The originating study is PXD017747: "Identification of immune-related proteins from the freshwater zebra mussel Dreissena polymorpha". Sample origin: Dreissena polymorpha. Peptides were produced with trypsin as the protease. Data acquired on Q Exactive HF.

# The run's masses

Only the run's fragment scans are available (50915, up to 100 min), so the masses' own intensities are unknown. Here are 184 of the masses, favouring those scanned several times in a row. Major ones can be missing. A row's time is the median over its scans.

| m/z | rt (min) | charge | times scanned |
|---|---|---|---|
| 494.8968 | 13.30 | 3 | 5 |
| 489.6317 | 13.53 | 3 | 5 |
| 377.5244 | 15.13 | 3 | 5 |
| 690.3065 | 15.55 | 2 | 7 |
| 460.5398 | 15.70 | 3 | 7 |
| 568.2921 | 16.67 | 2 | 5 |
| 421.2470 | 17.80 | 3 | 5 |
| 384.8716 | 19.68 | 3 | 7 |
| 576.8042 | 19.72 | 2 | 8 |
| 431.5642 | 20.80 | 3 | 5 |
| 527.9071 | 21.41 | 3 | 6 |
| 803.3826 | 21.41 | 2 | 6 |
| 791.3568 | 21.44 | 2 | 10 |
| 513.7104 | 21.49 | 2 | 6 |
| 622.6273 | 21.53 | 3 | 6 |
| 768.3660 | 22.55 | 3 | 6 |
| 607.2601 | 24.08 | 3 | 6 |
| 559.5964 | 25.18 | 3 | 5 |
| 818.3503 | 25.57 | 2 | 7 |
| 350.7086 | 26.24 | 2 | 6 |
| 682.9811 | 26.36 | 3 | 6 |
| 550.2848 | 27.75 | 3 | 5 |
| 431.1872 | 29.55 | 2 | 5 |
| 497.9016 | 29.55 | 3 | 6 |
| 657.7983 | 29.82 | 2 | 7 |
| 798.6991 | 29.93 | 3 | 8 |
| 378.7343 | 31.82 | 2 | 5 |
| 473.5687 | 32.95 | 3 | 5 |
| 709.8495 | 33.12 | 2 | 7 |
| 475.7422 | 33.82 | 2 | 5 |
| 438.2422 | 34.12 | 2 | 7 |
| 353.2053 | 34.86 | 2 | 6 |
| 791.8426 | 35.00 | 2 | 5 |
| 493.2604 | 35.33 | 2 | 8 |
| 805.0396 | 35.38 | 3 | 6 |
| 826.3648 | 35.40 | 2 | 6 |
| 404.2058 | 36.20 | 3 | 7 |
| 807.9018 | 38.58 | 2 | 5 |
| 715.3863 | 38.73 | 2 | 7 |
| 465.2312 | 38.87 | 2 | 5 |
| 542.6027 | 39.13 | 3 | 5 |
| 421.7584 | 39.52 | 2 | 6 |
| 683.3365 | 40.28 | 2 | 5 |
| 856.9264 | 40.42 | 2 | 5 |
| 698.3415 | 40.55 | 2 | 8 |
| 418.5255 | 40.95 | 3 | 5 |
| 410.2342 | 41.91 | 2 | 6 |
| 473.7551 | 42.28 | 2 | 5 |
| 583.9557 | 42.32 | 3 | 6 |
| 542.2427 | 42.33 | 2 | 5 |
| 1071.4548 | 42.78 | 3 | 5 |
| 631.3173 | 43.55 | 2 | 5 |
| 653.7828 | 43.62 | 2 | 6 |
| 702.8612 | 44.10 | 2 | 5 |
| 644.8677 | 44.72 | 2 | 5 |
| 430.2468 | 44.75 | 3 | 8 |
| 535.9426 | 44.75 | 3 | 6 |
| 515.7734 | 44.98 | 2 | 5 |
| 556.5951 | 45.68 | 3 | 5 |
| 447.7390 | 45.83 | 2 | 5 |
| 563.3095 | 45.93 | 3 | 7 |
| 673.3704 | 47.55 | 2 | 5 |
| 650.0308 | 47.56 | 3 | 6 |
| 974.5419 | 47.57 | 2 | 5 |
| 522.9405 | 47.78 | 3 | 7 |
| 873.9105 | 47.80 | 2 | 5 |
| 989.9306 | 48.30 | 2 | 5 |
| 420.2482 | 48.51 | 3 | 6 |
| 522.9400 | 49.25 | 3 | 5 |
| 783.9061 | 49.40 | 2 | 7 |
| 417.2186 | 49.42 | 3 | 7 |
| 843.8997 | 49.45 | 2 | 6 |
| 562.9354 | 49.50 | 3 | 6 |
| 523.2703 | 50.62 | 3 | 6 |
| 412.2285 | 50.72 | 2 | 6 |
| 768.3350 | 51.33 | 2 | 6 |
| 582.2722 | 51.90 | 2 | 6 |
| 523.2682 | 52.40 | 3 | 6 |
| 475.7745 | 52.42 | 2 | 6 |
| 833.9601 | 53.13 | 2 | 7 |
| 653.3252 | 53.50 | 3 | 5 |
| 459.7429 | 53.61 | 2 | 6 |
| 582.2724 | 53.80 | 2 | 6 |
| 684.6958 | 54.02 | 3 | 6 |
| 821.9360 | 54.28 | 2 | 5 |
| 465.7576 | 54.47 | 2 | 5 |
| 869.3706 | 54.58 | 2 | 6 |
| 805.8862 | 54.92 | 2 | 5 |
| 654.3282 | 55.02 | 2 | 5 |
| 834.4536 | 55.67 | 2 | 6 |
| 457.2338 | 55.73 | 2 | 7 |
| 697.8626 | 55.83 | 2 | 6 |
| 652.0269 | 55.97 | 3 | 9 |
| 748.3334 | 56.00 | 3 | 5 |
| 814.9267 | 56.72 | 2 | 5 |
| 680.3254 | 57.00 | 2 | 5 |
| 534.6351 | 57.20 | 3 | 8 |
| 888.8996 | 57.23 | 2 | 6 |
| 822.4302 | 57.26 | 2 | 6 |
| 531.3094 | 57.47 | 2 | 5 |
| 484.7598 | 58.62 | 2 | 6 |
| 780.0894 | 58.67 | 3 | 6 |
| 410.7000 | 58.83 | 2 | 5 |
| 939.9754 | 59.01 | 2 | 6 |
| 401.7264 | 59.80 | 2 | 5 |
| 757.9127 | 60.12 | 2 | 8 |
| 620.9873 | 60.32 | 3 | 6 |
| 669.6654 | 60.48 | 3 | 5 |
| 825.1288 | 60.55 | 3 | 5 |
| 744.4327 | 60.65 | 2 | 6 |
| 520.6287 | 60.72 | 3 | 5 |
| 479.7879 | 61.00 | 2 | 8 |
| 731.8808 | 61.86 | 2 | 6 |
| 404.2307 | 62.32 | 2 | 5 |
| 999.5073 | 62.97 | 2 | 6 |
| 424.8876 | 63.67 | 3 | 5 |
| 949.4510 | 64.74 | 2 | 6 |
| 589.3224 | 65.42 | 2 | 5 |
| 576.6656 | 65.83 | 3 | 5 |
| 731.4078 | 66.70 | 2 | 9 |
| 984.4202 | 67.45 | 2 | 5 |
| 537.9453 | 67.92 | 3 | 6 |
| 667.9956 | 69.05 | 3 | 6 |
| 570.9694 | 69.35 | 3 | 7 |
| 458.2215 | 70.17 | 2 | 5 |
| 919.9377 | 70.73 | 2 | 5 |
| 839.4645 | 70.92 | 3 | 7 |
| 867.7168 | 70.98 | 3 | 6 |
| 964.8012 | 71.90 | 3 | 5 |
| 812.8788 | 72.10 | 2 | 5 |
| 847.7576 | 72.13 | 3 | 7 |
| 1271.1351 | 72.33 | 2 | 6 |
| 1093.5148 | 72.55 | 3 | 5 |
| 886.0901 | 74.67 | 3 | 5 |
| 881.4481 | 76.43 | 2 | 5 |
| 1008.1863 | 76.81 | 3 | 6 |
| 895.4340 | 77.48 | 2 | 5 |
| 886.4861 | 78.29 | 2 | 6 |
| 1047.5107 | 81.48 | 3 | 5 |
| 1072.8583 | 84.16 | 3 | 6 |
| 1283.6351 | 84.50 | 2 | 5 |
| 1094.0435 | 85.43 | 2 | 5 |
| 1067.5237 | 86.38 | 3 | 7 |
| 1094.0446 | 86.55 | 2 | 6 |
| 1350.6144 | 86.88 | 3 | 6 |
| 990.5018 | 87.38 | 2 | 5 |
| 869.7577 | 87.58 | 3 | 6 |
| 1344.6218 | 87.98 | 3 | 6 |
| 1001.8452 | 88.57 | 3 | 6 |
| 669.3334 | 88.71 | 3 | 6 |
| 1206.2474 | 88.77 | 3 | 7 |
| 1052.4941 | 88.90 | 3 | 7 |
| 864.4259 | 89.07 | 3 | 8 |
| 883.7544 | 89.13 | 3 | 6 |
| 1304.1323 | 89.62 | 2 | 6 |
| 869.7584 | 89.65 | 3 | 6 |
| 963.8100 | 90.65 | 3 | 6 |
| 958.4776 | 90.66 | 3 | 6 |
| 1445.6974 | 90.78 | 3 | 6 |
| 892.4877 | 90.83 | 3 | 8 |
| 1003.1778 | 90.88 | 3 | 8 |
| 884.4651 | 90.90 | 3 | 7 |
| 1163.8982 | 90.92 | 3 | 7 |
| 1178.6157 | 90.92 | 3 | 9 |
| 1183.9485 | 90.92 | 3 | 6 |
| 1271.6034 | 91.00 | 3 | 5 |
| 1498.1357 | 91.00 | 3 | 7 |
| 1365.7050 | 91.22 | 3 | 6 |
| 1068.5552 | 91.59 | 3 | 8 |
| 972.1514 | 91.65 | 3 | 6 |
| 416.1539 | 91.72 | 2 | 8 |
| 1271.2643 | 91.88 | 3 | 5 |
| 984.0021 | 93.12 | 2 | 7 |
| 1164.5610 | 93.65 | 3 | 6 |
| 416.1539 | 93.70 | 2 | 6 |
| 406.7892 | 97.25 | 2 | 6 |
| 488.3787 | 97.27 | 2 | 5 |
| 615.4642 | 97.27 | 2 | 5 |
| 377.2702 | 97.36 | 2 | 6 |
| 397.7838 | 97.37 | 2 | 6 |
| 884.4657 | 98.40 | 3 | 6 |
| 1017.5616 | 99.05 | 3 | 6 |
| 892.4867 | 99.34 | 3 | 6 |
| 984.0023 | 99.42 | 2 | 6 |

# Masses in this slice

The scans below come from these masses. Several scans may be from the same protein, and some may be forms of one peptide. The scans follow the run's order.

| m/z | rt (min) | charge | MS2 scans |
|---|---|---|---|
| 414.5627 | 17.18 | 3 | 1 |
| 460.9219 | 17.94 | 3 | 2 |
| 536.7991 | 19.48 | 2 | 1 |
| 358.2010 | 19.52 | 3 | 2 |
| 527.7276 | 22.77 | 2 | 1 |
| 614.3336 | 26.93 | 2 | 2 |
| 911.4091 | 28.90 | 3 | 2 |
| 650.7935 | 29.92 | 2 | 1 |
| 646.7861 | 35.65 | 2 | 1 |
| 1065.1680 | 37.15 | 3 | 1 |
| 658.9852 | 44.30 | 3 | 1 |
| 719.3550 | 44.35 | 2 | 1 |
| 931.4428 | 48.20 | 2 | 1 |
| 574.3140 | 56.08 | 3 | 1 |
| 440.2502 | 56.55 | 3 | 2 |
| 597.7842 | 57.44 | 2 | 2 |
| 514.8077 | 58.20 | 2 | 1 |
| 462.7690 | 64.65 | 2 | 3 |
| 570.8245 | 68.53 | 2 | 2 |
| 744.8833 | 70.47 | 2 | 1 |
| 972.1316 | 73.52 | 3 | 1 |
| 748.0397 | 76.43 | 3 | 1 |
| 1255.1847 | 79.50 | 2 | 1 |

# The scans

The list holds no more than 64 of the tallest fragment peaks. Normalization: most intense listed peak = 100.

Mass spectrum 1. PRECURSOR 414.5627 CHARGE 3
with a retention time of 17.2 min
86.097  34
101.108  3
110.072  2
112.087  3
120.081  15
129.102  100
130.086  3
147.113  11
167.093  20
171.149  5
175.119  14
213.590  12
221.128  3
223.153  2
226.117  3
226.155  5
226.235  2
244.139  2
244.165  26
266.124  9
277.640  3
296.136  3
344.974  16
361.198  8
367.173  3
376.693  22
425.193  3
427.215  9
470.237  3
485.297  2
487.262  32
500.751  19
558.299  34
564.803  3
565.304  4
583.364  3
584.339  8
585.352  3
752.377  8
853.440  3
ID: LKFTH(cam)APQSR
Confidence in the match: 0.90
Marked peaks:
y1	175.119
y4	487.262
y4^2	244.139
y5	558.299
y6	752.377
y6^2	376.693
y7	853.440
y7^2	427.215
y8^2	500.751
y9^2	564.803
y4-NH3	470.237
int PQ	226.117
int H(cam)A	266.124
int TH(cam)	296.136
int TH(cam)A	367.173
immonium L/I	86.097
immonium K	101.108
immonium H	110.072
immonium R-NH3	112.087
immonium F	120.081
y9^2 isotope	565.304

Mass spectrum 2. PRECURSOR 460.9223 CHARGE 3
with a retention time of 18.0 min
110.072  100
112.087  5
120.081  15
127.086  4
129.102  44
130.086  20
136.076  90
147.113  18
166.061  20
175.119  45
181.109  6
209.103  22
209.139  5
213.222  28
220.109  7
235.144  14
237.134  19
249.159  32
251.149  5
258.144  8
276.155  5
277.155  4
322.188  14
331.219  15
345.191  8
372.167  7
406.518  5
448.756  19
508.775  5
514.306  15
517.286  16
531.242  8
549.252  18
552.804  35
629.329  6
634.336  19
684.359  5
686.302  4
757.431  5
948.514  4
ID: IYAHLVHTDRR
Confidence in the match: 0.99
Marked peaks:
y1	175.119
y2	331.219
y5	684.359
y7^2	448.756
y8^2	517.286
y8^3	345.191
y9^2	552.804
y10^2	634.336
b2	277.155
y8-NH3^2	508.775
a2	249.159
int AH-CO	181.109
int AH	209.103
int VH-CO	209.139
int VH	237.134
int HL	251.149
int AHL	322.188
int YAH	372.167
immonium H	110.072
immonium R-NH3	112.087
immonium Y	136.076

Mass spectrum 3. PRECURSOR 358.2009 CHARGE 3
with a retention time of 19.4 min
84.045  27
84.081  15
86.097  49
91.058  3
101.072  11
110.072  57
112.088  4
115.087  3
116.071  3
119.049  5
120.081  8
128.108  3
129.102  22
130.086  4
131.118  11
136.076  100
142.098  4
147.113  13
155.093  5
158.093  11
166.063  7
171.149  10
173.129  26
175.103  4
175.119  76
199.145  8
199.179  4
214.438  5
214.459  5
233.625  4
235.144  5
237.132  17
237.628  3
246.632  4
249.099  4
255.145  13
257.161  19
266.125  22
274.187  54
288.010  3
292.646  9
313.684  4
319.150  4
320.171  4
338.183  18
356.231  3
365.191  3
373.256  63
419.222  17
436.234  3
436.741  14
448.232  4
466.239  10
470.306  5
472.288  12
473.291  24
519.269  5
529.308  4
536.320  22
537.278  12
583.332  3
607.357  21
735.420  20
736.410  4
ID: TVHQAYVVR
Confidence in the match: 0.99
Marked peaks:
y1	175.119
y2	274.187
y3	373.256
y4	536.320
y5	607.357
y6	735.420
y7^2	436.741
b3	338.183
b4	466.239
b4^2	233.625
b5	537.278
y1-NH3	158.093
y2-NH3	257.161
y3-NH3	356.231
b3-H2O	320.171
b4-H2O	448.232
b5-H2O	519.269
a2	173.129
int VV-CO	171.149
int VV	199.145
int VH	237.132
int HQ	266.125
int VHQ	365.191
immonium Q-NH3	84.045
immonium Q	101.072
immonium H	110.072
immonium R-NH3	112.088
immonium Y	136.076

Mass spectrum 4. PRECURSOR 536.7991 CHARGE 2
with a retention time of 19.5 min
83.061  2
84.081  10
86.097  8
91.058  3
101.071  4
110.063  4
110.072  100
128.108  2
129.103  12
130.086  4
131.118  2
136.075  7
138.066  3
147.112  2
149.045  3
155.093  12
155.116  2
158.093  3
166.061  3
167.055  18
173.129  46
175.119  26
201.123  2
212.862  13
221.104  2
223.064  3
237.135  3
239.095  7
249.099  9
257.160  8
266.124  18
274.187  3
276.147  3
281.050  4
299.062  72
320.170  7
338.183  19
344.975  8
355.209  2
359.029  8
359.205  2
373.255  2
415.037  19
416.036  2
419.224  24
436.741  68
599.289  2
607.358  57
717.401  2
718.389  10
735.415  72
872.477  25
The same neutral mass as scan 3, at another charge and at about the same time. The peaks in common include that scan's b3, y1, y2, y3, y5, y6 and y7^2.
ID: TVHQAYVVR
Confidence in the match: 0.99
Marked peaks:
y1	175.119
y2	274.187
y3	373.255
y5	607.358
y6	735.415
y7	872.477
y7^2	436.741
b2	201.123
b3	338.183
y1-NH3	158.093
y2-NH3	257.160
y6-NH3	718.389
b3-H2O	320.170
a2	173.129
int VH	237.135
int HQ	266.124
immonium Q	101.071
immonium H	110.072
immonium Y	136.075

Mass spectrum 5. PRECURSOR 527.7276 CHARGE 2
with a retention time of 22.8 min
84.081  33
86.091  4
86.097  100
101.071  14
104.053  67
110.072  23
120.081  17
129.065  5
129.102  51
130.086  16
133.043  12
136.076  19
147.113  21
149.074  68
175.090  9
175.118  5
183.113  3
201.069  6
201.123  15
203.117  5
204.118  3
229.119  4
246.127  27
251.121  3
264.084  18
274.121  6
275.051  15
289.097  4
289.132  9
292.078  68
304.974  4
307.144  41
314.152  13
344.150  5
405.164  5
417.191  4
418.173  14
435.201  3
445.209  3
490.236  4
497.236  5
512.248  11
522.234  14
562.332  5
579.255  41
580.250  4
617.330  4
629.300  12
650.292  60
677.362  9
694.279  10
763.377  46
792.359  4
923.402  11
ID: MC(cam)IAGSQC(cam)K
Confidence in the match: 0.99
Marked peaks:
y1	147.113
y2	307.144
y3	435.201
y4	522.234
y5	579.255
y6	650.292
y7	763.377
y8	923.402
b2	292.078
b3	405.164
y1-H2O	129.102
y1-NH3	130.086
y2-H2O	289.132
y3-H2O	417.191
y3-NH3	418.173
a2	264.084
int AG	129.065
int C(cam)I-CO	246.127
int C(cam)I	274.121
int QC(cam)	289.097
immonium K-NH3	84.081
immonium L/I	86.097
immonium Q	101.071
immonium M	104.053
immonium C(cam)	133.043

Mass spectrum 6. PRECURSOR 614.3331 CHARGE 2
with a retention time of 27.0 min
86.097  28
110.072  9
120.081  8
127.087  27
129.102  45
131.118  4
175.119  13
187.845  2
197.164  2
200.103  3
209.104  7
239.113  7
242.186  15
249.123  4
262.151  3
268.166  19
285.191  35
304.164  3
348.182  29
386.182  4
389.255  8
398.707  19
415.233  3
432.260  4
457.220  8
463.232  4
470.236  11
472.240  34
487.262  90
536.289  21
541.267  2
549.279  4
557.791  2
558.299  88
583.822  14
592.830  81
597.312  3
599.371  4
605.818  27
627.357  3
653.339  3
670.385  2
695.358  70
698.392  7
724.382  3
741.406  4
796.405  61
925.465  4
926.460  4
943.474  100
Relative to scan 1, the neutral mass is about 14.01 Da lighter. Recurring here: scan 1's y1, y4 and y5. Moved by the same mass, divided by the ion's charge: that scan's y9^2 to 557.791.
ID: LK(carb)FTHAPQSR
Confidence in the match: 0.85
Marked peaks:
y1	175.119
y2	262.151
y4	487.262
y5	558.299
y6	695.358
y6^2	348.182
y7	796.405
y7^2	398.707
y8	943.474
y8^2	472.240
y9^2	557.791
b2	285.191
b3	432.260
b6	741.406
y4-NH3	470.236
y5-NH3	541.267
y8-H2O	925.465
y8-H2O^2	463.232
y9-NH3^2	549.279
b2-NH3	268.166
b3-NH3	415.233
b5-NH3	653.339
b6-NH3	724.382
parent-NH3^2	605.818
int HA	209.104
int TH	239.113
int FT	249.123
int FTH	386.182
int FTHA	457.220
immonium L/I	86.097
immonium H	110.072
immonium F	120.081

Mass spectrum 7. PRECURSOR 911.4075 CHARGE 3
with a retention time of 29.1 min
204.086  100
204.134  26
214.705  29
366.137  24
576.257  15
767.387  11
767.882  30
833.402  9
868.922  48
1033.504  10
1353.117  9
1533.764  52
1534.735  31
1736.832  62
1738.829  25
ID: no reliable match

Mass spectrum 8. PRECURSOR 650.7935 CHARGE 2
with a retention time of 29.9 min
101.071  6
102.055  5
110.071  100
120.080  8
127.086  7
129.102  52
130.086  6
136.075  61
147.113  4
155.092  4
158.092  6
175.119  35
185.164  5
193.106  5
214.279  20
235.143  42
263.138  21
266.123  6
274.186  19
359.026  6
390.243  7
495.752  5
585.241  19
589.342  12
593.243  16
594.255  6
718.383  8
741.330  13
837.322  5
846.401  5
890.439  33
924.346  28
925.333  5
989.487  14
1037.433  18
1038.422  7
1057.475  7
ID: YVISEDGNC(cam)SR isolated at M+1
Confidence in the match: 0.90
Marked peaks:
y1	175.119
y5	593.243
y7	837.322
y8	924.346
y9	1037.433
b2	263.138
b9	1038.422
y1-NH3	158.092
a2	235.143
immonium E	102.055
immonium Y	136.075

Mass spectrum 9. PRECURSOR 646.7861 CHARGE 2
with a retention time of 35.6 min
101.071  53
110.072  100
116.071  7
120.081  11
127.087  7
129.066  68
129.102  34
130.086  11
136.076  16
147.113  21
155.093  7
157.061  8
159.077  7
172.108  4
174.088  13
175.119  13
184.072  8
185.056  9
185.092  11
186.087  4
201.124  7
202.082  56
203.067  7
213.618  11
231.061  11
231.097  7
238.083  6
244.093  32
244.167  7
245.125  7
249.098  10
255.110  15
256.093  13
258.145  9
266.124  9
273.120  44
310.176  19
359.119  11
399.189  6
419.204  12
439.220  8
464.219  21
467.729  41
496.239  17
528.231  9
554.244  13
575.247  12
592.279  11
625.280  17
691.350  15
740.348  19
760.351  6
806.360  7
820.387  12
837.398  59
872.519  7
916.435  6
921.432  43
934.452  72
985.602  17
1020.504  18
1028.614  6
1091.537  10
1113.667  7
ID: GADDPPSVDEYK
Confidence in the match: 0.99
Marked peaks:
y1	147.113
y2	310.176
y3	439.220
y4	554.244
y6	740.348
y7	837.398
y7^2	419.204
y8	934.452
y8^2	467.729
b2	129.066
b3	244.093
b4	359.119
y1-H2O	129.102
y1-NH3	130.086
y8-H2O	916.435
a2	101.071
int PS	185.092
int DD-CO	203.067
int DD	231.061
int PSVD	399.189
int PPSVD	496.239
int PSVDE	528.231
int PPSVDE	625.280
immonium Y	136.076
Another precursor seems to contribute: NSAVTEVQGMEK, 2+, precursor 646.81. Ions: b2 202.082, b3 273.120, y4 464.219, y5 592.279, y7 820.387, y8 921.432, y9 1020.504, y10 1091.537

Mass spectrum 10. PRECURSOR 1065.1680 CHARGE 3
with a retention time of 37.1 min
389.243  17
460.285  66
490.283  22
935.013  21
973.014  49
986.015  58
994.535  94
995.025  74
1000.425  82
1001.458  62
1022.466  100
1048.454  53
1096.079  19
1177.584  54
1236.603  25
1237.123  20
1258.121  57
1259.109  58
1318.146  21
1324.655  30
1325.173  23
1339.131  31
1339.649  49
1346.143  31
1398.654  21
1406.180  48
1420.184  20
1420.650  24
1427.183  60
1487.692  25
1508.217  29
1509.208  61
ID: no confident match

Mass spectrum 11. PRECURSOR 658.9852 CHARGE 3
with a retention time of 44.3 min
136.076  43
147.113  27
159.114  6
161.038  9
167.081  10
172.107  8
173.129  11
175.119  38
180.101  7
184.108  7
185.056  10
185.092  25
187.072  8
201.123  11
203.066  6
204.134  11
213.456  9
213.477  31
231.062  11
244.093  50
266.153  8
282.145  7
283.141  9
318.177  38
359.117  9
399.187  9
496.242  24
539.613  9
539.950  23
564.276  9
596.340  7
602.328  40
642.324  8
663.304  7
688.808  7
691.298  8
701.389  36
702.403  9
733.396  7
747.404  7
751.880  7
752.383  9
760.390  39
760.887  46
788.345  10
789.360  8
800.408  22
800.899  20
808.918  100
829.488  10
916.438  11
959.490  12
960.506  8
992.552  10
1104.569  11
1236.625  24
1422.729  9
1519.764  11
Relative to scan 9, the neutral mass is about 682.38 Da heavier. The peaks in common include scan 9's b3, b4 and y1. Shifted by that mass, divided by the ion's charge: scan 9's y2 to 992.552 (y9 here), y4 to 1236.625 (y11 here), y6 to 1422.729 (y13 here), y7 to 1519.764 (y14 here), y7^2 to 760.390 (y14^2 here).
ID: GADDPPSVDEYKVGNINGK
Confidence in the match: 0.99
Marked peaks:
y1	147.113
y2	204.134
y3	318.177
y6	602.328
y7	701.389
y8	829.488
y9	992.552
y11	1236.625
y13	1422.729
y14	1519.764
y14^2	760.390
y15^2	808.918
b3	244.093
b4	359.117
y10-NH3	1104.569
y14-NH3^2	751.880
y15-NH3^2	800.408
int PS-H2O	167.081
int PS	185.092
int AD	187.072
int DD-CO	203.066
int DD	231.062
int PPS	282.145
int PSVD	399.187
int PPSVD	496.242
immonium Y	136.076
y14-NH3^2 isotope	752.383
y14^2 isotope	760.887

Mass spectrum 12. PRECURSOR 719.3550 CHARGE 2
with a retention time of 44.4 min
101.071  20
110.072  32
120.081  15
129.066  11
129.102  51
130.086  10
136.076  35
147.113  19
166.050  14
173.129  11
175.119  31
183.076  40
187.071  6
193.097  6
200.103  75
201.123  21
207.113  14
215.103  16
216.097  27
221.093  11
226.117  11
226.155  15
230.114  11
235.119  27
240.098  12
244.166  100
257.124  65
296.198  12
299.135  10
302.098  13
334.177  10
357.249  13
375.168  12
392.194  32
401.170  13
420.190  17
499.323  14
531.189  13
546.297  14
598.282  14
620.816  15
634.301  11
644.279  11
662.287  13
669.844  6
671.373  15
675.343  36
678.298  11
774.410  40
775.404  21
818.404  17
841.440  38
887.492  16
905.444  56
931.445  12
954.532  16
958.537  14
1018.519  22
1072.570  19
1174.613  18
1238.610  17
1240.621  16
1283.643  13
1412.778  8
ID: AQGYISM(ox)GDAALPK
Confidence in the match: 0.99
Marked peaks:
y1	147.113
y2	244.166
y3	357.249
y5	499.323
y7	671.373
y8	818.404
y9	905.444
y10	1018.519
y12	1238.610
b2	200.103
b3	257.124
b4	420.190
y1-H2O	129.102
y1-NH3	130.086
y2-H2O	226.155
y9-CH4SO	841.440
y12-CH4SO	1174.613
b2-NH3	183.076
b3-NH3	240.098
a4	392.194
int GYI	334.177
immonium Q	101.071
immonium Y	136.076

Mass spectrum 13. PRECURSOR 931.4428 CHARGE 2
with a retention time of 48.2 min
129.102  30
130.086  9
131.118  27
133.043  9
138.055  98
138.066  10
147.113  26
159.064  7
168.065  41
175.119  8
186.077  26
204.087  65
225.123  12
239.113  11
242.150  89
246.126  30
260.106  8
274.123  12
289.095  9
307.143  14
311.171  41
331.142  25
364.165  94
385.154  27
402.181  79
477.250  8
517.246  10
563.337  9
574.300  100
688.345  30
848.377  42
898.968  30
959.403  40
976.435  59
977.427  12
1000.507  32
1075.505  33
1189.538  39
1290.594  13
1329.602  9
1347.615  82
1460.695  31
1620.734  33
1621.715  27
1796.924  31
ID: IQC(cam)LGTNVQC(cam)NPIGC(cam)K
Confidence in the match: 0.75
Marked peaks:
y1	147.113
y2	307.143
y3	364.165
y4	477.250
y5	574.300
y6	688.345
y7	848.377
y8	976.435
y9	1075.505
y10	1189.538
y11	1290.594
y12	1347.615
y13	1460.695
y14	1620.734
b2	242.150
b3	402.181
y1-H2O	129.102
y1-NH3	130.086
y8-NH3	959.403
y12-H2O	1329.602
b2-NH3	225.123
b3-NH3	385.154
int C(cam)L-CO	246.126
int C(cam)L	274.123
int QC(cam)	289.095
int C(cam)LG	331.142
immonium C(cam)	133.043

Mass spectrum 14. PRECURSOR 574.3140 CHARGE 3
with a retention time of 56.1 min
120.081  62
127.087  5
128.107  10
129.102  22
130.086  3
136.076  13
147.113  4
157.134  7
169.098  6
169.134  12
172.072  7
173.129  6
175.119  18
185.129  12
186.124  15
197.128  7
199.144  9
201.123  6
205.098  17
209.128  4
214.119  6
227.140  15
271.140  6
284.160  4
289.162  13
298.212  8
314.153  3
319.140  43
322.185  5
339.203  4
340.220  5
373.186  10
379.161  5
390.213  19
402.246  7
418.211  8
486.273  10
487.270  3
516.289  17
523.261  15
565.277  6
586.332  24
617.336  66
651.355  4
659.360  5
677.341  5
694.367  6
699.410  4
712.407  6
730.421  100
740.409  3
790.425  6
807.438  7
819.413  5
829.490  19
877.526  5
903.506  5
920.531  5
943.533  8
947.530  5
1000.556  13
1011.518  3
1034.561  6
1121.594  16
ID: ISMAPVSSTFIPEGKR isolated at M+1
Confidence in the match: 0.90
Marked peaks:
y1	175.119
y5	586.332
y6	699.410
y8	947.530
y9	1034.561
y10	1121.594
y12^2	659.360
b2	201.123
b3-H2O	314.153
a2	173.129
immonium F	120.081

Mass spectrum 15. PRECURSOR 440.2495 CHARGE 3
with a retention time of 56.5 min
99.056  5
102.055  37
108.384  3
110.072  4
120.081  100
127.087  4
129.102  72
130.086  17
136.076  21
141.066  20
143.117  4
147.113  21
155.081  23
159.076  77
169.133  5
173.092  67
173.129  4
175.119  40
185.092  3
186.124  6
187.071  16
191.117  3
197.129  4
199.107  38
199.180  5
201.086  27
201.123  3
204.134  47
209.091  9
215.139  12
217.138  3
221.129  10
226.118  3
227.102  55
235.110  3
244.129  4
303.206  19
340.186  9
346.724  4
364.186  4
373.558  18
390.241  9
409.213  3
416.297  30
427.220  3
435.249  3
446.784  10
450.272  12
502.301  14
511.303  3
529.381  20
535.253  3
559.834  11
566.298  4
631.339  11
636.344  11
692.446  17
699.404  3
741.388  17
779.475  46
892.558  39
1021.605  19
ID: AEPELSYLLKR
Confidence in the match: 0.99
Marked peaks:
y1	175.119
y3	416.297
y4	529.381
y5	692.446
y5^2	346.724
y6	779.475
y6^2	390.241
y7	892.558
y7^2	446.784
y8	1021.605
y8^2	511.303
y9^2	559.834
y9^3	373.558
b2	201.086
y8-H2O^2	502.301
a2	173.092
int PEL	340.186
int LSY	364.186
int PELS	427.220
immonium E	102.055
immonium Y	136.076

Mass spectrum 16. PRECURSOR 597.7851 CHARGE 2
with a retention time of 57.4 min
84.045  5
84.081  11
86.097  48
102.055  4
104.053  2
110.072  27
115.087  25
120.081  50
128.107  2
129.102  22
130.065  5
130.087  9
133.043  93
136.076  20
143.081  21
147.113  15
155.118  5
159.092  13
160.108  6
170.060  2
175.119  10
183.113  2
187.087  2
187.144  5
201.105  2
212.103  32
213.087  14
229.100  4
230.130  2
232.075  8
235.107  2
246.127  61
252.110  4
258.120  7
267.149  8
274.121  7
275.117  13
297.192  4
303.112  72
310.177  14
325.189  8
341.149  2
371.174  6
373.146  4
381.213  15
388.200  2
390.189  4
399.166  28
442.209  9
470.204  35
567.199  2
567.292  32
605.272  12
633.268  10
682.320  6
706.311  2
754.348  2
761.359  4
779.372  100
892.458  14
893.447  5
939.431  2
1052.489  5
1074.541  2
ID: AAC(cam)IPDWAYK
Confidence in the match: 0.99
Marked peaks:
y1	147.113
y2	310.177
y3	381.213
y4	567.292
y5	682.320
y6	779.372
y6^2	390.189
y7	892.458
y8	1052.489
b2	143.081
b3	303.112
y1-H2O	129.102
y1-NH3	130.087
y6-H2O	761.359
a2	115.087
a3	275.117
int PD	213.087
int AC(cam)	232.075
int AY	235.107
int C(cam)I-CO	246.127
int C(cam)I	274.121
int C(cam)IP	371.174
int PDW	399.166
int AC(cam)IP	442.209
int PDWA	470.204
int PDWAY	633.268
immonium K-NH3	84.081
immonium L/I	86.097
immonium C(cam)	133.043
immonium Y	136.076
immonium W	159.092

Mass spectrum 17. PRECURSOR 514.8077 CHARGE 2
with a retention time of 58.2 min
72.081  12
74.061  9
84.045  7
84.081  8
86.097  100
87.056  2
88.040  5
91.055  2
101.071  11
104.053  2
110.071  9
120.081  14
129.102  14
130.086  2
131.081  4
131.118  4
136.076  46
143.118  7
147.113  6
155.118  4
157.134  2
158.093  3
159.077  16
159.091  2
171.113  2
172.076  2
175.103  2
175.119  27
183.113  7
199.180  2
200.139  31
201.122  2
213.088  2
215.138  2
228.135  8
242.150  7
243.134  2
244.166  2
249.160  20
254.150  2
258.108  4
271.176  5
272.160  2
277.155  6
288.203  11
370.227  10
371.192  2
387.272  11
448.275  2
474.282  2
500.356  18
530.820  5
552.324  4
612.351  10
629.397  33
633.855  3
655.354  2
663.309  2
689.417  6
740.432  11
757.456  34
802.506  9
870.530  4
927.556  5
ID: TGLQEIVLR
Confidence in the match: 0.99
Marked peaks:
y1	175.119
y2	288.203
y3	387.272
y4	500.356
y5	629.397
y6	757.456
y7	870.530
y8	927.556
b2	159.077
b3	272.160
y1-NH3	158.093
y2-NH3	271.176
y6-NH3	740.432
y6-H2O^2	370.227
b3-H2O	254.150
a1	74.061
a2	131.081
a3	244.166
int GL-CO	143.118
int GL	171.113
int EI-CO	215.138
int LQ	242.150
int EI	243.134
int QE	258.108
int LQE	371.192
immonium V	72.081
immonium E-H2O	84.045
immonium L/I	86.097
immonium Q	101.071

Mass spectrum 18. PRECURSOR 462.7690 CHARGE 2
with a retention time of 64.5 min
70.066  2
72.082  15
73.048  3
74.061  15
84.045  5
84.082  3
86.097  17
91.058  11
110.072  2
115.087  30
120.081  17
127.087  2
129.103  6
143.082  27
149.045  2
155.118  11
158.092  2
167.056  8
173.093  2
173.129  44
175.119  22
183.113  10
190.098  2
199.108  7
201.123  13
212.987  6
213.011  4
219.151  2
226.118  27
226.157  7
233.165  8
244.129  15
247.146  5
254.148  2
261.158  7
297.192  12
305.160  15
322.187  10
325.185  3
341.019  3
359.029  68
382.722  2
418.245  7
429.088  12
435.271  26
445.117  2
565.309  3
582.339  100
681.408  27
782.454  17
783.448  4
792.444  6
ID: AATVFIFR
Confidence in the match: 0.99
Marked peaks:
y1	175.119
y2	322.187
y3	435.271
y4	582.339
y5	681.408
y6	782.454
b2	143.082
b3	244.129
y1-NH3	158.092
y2-NH3	305.160
y3-NH3	418.245
y4-NH3	565.309
y6-H2O^2	382.722
b3-H2O	226.118
b4-H2O	325.185
a2	115.087
int AT	173.093
int TV-CO	173.129
int TV-H2O	183.113
int TV	201.123
int VF-CO	219.151
int FI-CO	233.165
int VF	247.146
int FI	261.158
immonium V	72.082
immonium T	74.061
immonium L/I	86.097
immonium F	120.081

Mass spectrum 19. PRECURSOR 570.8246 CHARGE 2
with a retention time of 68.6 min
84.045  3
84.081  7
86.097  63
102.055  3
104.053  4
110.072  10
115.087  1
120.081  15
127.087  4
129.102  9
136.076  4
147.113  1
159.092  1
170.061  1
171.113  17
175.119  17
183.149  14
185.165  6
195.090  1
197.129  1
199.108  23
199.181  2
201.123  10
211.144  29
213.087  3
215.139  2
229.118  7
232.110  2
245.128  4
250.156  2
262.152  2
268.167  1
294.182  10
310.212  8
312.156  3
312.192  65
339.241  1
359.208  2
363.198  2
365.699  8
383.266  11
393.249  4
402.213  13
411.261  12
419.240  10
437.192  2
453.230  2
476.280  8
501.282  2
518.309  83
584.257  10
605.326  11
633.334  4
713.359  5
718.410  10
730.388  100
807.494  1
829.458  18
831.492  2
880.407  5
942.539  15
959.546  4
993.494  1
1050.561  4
ID: TPLVPDVPFR
Confidence in the match: 0.99
Marked peaks:
y1	175.119
y3	419.240
y4	518.309
y5	633.334
y6	730.388
y6^2	365.699
y7	829.458
y8	942.539
b2	199.108
b3	312.192
b4	411.261
y3-NH3	402.213
y4-NH3	501.282
y6-NH3	713.359
b3-H2O	294.182
b4-H2O	393.249
b6-H2O	605.326
a2	171.113
a4	383.266
int PL-CO	183.149
int VP	197.129
int PL	211.144
int PD	213.087
int PF	245.128
int PLV	310.212
int VPD	312.156
immonium L/I	86.097
immonium F	120.081

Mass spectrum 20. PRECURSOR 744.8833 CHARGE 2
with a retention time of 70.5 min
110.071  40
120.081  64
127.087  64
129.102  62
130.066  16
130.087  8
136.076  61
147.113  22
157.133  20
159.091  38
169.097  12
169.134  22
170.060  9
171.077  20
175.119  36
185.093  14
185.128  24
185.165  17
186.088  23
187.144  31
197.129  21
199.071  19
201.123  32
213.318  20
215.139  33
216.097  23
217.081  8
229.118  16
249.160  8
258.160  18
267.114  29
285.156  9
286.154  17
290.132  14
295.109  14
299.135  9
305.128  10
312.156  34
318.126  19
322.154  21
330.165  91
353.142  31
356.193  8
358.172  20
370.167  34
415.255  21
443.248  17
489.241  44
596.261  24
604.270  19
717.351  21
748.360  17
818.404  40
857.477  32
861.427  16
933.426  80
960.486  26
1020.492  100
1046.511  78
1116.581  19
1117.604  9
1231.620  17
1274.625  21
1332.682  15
ID: ITDIIDTLDANER
Confidence in the match: 0.99
Marked peaks:
y1	175.119
y4	489.241
y5	604.270
y6	717.351
y7	818.404
y8	933.426
y9	1046.511
y11	1274.625
b2	215.139
b3	330.165
b4	443.248
y2-H2O	286.154
b2-H2O	197.129
b3-H2O	312.156
a2	187.144
a4	415.255

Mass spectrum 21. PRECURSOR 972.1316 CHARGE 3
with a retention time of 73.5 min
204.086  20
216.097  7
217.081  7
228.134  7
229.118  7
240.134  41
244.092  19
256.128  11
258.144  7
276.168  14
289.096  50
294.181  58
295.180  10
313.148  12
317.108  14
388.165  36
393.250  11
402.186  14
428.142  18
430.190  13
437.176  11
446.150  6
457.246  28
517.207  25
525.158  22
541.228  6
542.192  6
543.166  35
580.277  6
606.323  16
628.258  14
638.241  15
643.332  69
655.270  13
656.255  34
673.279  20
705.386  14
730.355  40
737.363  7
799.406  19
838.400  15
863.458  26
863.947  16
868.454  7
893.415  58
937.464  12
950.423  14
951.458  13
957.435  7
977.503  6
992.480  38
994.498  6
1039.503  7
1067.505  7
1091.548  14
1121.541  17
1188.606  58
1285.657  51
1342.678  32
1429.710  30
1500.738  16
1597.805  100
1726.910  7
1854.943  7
ID: GGESDNLC(cam)QVEKPASGPPVVYSWYFK
Confidence in the match: 0.99
Marked peaks:
y2	294.181
y3	457.246
y5	730.355
y6	893.415
y7	992.480
y8	1091.548
y9	1188.606
y10	1285.657
y11	1342.678
y12	1429.710
y13	1500.738
y14	1597.805
y14^2	799.406
y15^2	863.458
y16	1854.943
y17^2	977.503
y19^2	1121.541
b3	244.092
b5	446.150
b7	673.279
y2-H2O	276.168
b5-H2O	428.142
b6-NH3	543.166
b7-H2O	655.270
b7-NH3	656.255
a3	216.097
int ES	217.081
int NL	228.134
int VE	229.118
int EK-H2O	240.134
int PAS	256.128
int EK	258.144
int C(cam)Q	289.096
int PASG	313.148
int SDN	317.108
int NLC(cam)	388.165
int PPVV	393.250
int SDNL	430.190
int C(cam)QVE	517.207

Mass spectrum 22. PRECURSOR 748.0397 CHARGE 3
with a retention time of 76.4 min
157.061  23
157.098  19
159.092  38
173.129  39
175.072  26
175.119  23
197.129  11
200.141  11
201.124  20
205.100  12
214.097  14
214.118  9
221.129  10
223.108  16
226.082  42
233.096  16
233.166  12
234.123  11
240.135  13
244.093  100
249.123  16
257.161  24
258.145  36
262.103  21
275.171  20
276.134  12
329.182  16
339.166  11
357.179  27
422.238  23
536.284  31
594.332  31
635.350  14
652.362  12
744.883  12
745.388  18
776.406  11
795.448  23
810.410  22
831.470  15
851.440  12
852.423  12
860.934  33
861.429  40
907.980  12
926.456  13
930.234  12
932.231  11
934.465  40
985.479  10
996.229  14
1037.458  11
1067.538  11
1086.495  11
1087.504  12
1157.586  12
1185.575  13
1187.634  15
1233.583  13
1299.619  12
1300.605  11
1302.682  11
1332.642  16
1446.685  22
ID: SSSLFTMWDAREPVVNFQK
Confidence in the match: 0.99
Marked peaks:
y2	275.171
y3	422.238
y4	536.284
y5	635.350
y7	831.470
y10	1187.634
y10^2	594.332
y11	1302.682
y12^2	744.883
y13^2	810.410
y14^2	860.934
y15^2	934.465
b2	175.072
b3	262.103
y2-H2O	257.161
y2-NH3	258.145
y14-NH3^2	852.423
b2-H2O	157.061
b3-H2O	244.093
b4-H2O	357.179
b9-H2O	1037.458
int SL-CO	173.129
int PV	197.129
int SL	201.124
int TM-CO	205.100
int VN	214.118
int FT-CO	221.129
int TM	233.096
int FT	249.123
int FQ	276.134
immonium W	159.092
y12^2 isotope	745.388
y14^2 isotope	861.429

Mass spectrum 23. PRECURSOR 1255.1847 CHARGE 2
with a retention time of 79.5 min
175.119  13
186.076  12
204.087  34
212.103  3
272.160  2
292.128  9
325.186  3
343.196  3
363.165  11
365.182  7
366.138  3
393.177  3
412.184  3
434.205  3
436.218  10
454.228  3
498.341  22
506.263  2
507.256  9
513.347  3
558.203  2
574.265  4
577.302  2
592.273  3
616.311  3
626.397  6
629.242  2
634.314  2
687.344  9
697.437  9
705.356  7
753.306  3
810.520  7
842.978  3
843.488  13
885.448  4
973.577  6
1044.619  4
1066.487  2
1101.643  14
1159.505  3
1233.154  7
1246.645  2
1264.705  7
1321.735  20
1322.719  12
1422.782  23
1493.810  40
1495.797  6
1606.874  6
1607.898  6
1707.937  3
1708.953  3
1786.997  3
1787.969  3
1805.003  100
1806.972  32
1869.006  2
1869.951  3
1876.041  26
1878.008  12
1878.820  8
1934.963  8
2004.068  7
ID: IGTAYQAPTIATGYGAYIAQPLLR
Confidence in the match: 0.90
Marked peaks:
y1	175.119
y4	498.341
y5	626.397
y6	697.437
y7	810.520
y8	973.577
y9	1044.619
y10	1101.643
y11	1264.705
y12	1321.735
y13	1422.782
y14	1493.810
y15	1606.874
y16	1707.937
y17	1805.003
y18	1876.041
y19	2004.068
b3	272.160
b4	343.196
b5	506.263
b6	634.314
b7	705.356
y17-H2O	1786.997
y17-NH3	1787.969
b4-H2O	325.186
b6-H2O	616.311
b7-H2O	687.344
b9-H2O	885.448
parent-NH3^2	1246.645
int YQ	292.128
int AYQ	363.165
int GTAY	393.177
int AYQA	434.205
y16 isotope	1708.953

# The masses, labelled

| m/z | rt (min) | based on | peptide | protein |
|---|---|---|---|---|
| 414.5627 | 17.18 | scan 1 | LKFTH(cam)APQSR | Uncharacterized protein (A0A9D4GQT9) |
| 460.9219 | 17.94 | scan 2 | IYAHLVHTDRR | Amine oxidase (A0A9D4QP63) |
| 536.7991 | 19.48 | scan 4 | TVHQAYVVR | Amine oxidase (A0A9D4QP63) |
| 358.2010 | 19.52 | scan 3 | TVHQAYVVR | Amine oxidase (A0A9D4QP63) |
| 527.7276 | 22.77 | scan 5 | MC(cam)IAGSQC(cam)K | Uncharacterized protein (A0A9D4GQT9) |
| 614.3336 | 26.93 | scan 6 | LK(carb)FTHAPQSR | Uncharacterized protein (A0A9D4GQT9) |
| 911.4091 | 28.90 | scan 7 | unassigned | - |
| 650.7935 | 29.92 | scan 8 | YVISEDGNC(cam)SR isolated at M+1 | Uncharacterized protein (A0A9D4QPB3) |
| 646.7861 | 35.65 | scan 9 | GADDPPSVDEYK | Amine oxidase (A0A9D4QP63) |
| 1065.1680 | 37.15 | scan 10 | unassigned | - |
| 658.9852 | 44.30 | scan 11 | GADDPPSVDEYKVGNINGK | Amine oxidase (A0A9D4QP63) |
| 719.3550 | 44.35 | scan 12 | AQGYISM(ox)GDAALPK | Uncharacterized protein (A0A9D4GQT9) |
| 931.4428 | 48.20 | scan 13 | IQC(cam)LGTNVQC(cam)NPIGC(cam)K (uncertain) | - |
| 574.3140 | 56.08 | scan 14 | ISMAPVSSTFIPEGKR isolated at M+1 | Amine oxidase (A0A9D4QP63) |
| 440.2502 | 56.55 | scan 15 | AEPELSYLLKR | EF-hand domain-containing protein (A0A9D3YXX2) |
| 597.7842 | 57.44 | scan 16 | AAC(cam)IPDWAYK | Uncharacterized protein (A0A9D4QPB3) |
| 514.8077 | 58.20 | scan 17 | TGLQEIVLR | EF-hand domain-containing protein (A0A9D3YXX2) |
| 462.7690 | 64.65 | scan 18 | AATVFIFR | Amine oxidase (A0A9D4QP63) |
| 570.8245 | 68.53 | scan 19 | TPLVPDVPFR | Amine oxidase (A0A9D4QP63) |
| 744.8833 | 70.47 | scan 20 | ITDIIDTLDANER | a variant or close relative of C1q domain-containing protein (A0A9D4G6T6) |
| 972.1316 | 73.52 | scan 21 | GGESDNLC(cam)QVEKPASGPPVVYSWYFK | Uncharacterized protein (A0A9D4GQT9) |
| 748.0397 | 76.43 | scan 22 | SSSLFTMWDAREPVVNFQK | Amine oxidase (A0A9D4QP63) |
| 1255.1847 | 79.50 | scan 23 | IGTAYQAPTIATGYGAYIAQPLLR | Proteasome subunit beta (A0A9D3YU37) |

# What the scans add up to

- Scans 1, 5, 6, 12 and 21: 4 peptides of Uncharacterized protein (DPMN_121837, A0A9D4GQT9). These scans cover residues 841-849, 890-899, 904-929 and 1097-1110 of its 1121 residues.
- Scans 2, 3, 4, 9, 11, 14, 18, 19 and 22: 8 peptides of Amine oxidase (DPMN_110670, A0A9D4QP63). These scans cover residues 171-208, 261-276, 359-368, 617-625 and 704-722 of its 831 residues.
- Scans 8 and 16: 2 peptides of Uncharacterized protein (DPMN_110950, A0A9D4QPB3). These scans cover residues 94-104 and 112-121 of its 199 residues.
- Scans 15 and 17: 2 peptides of EF-hand domain-containing protein (DPMN_067769, A0A9D3YXX2). These scans cover residues 5-15 and 86-94 of its 231 residues.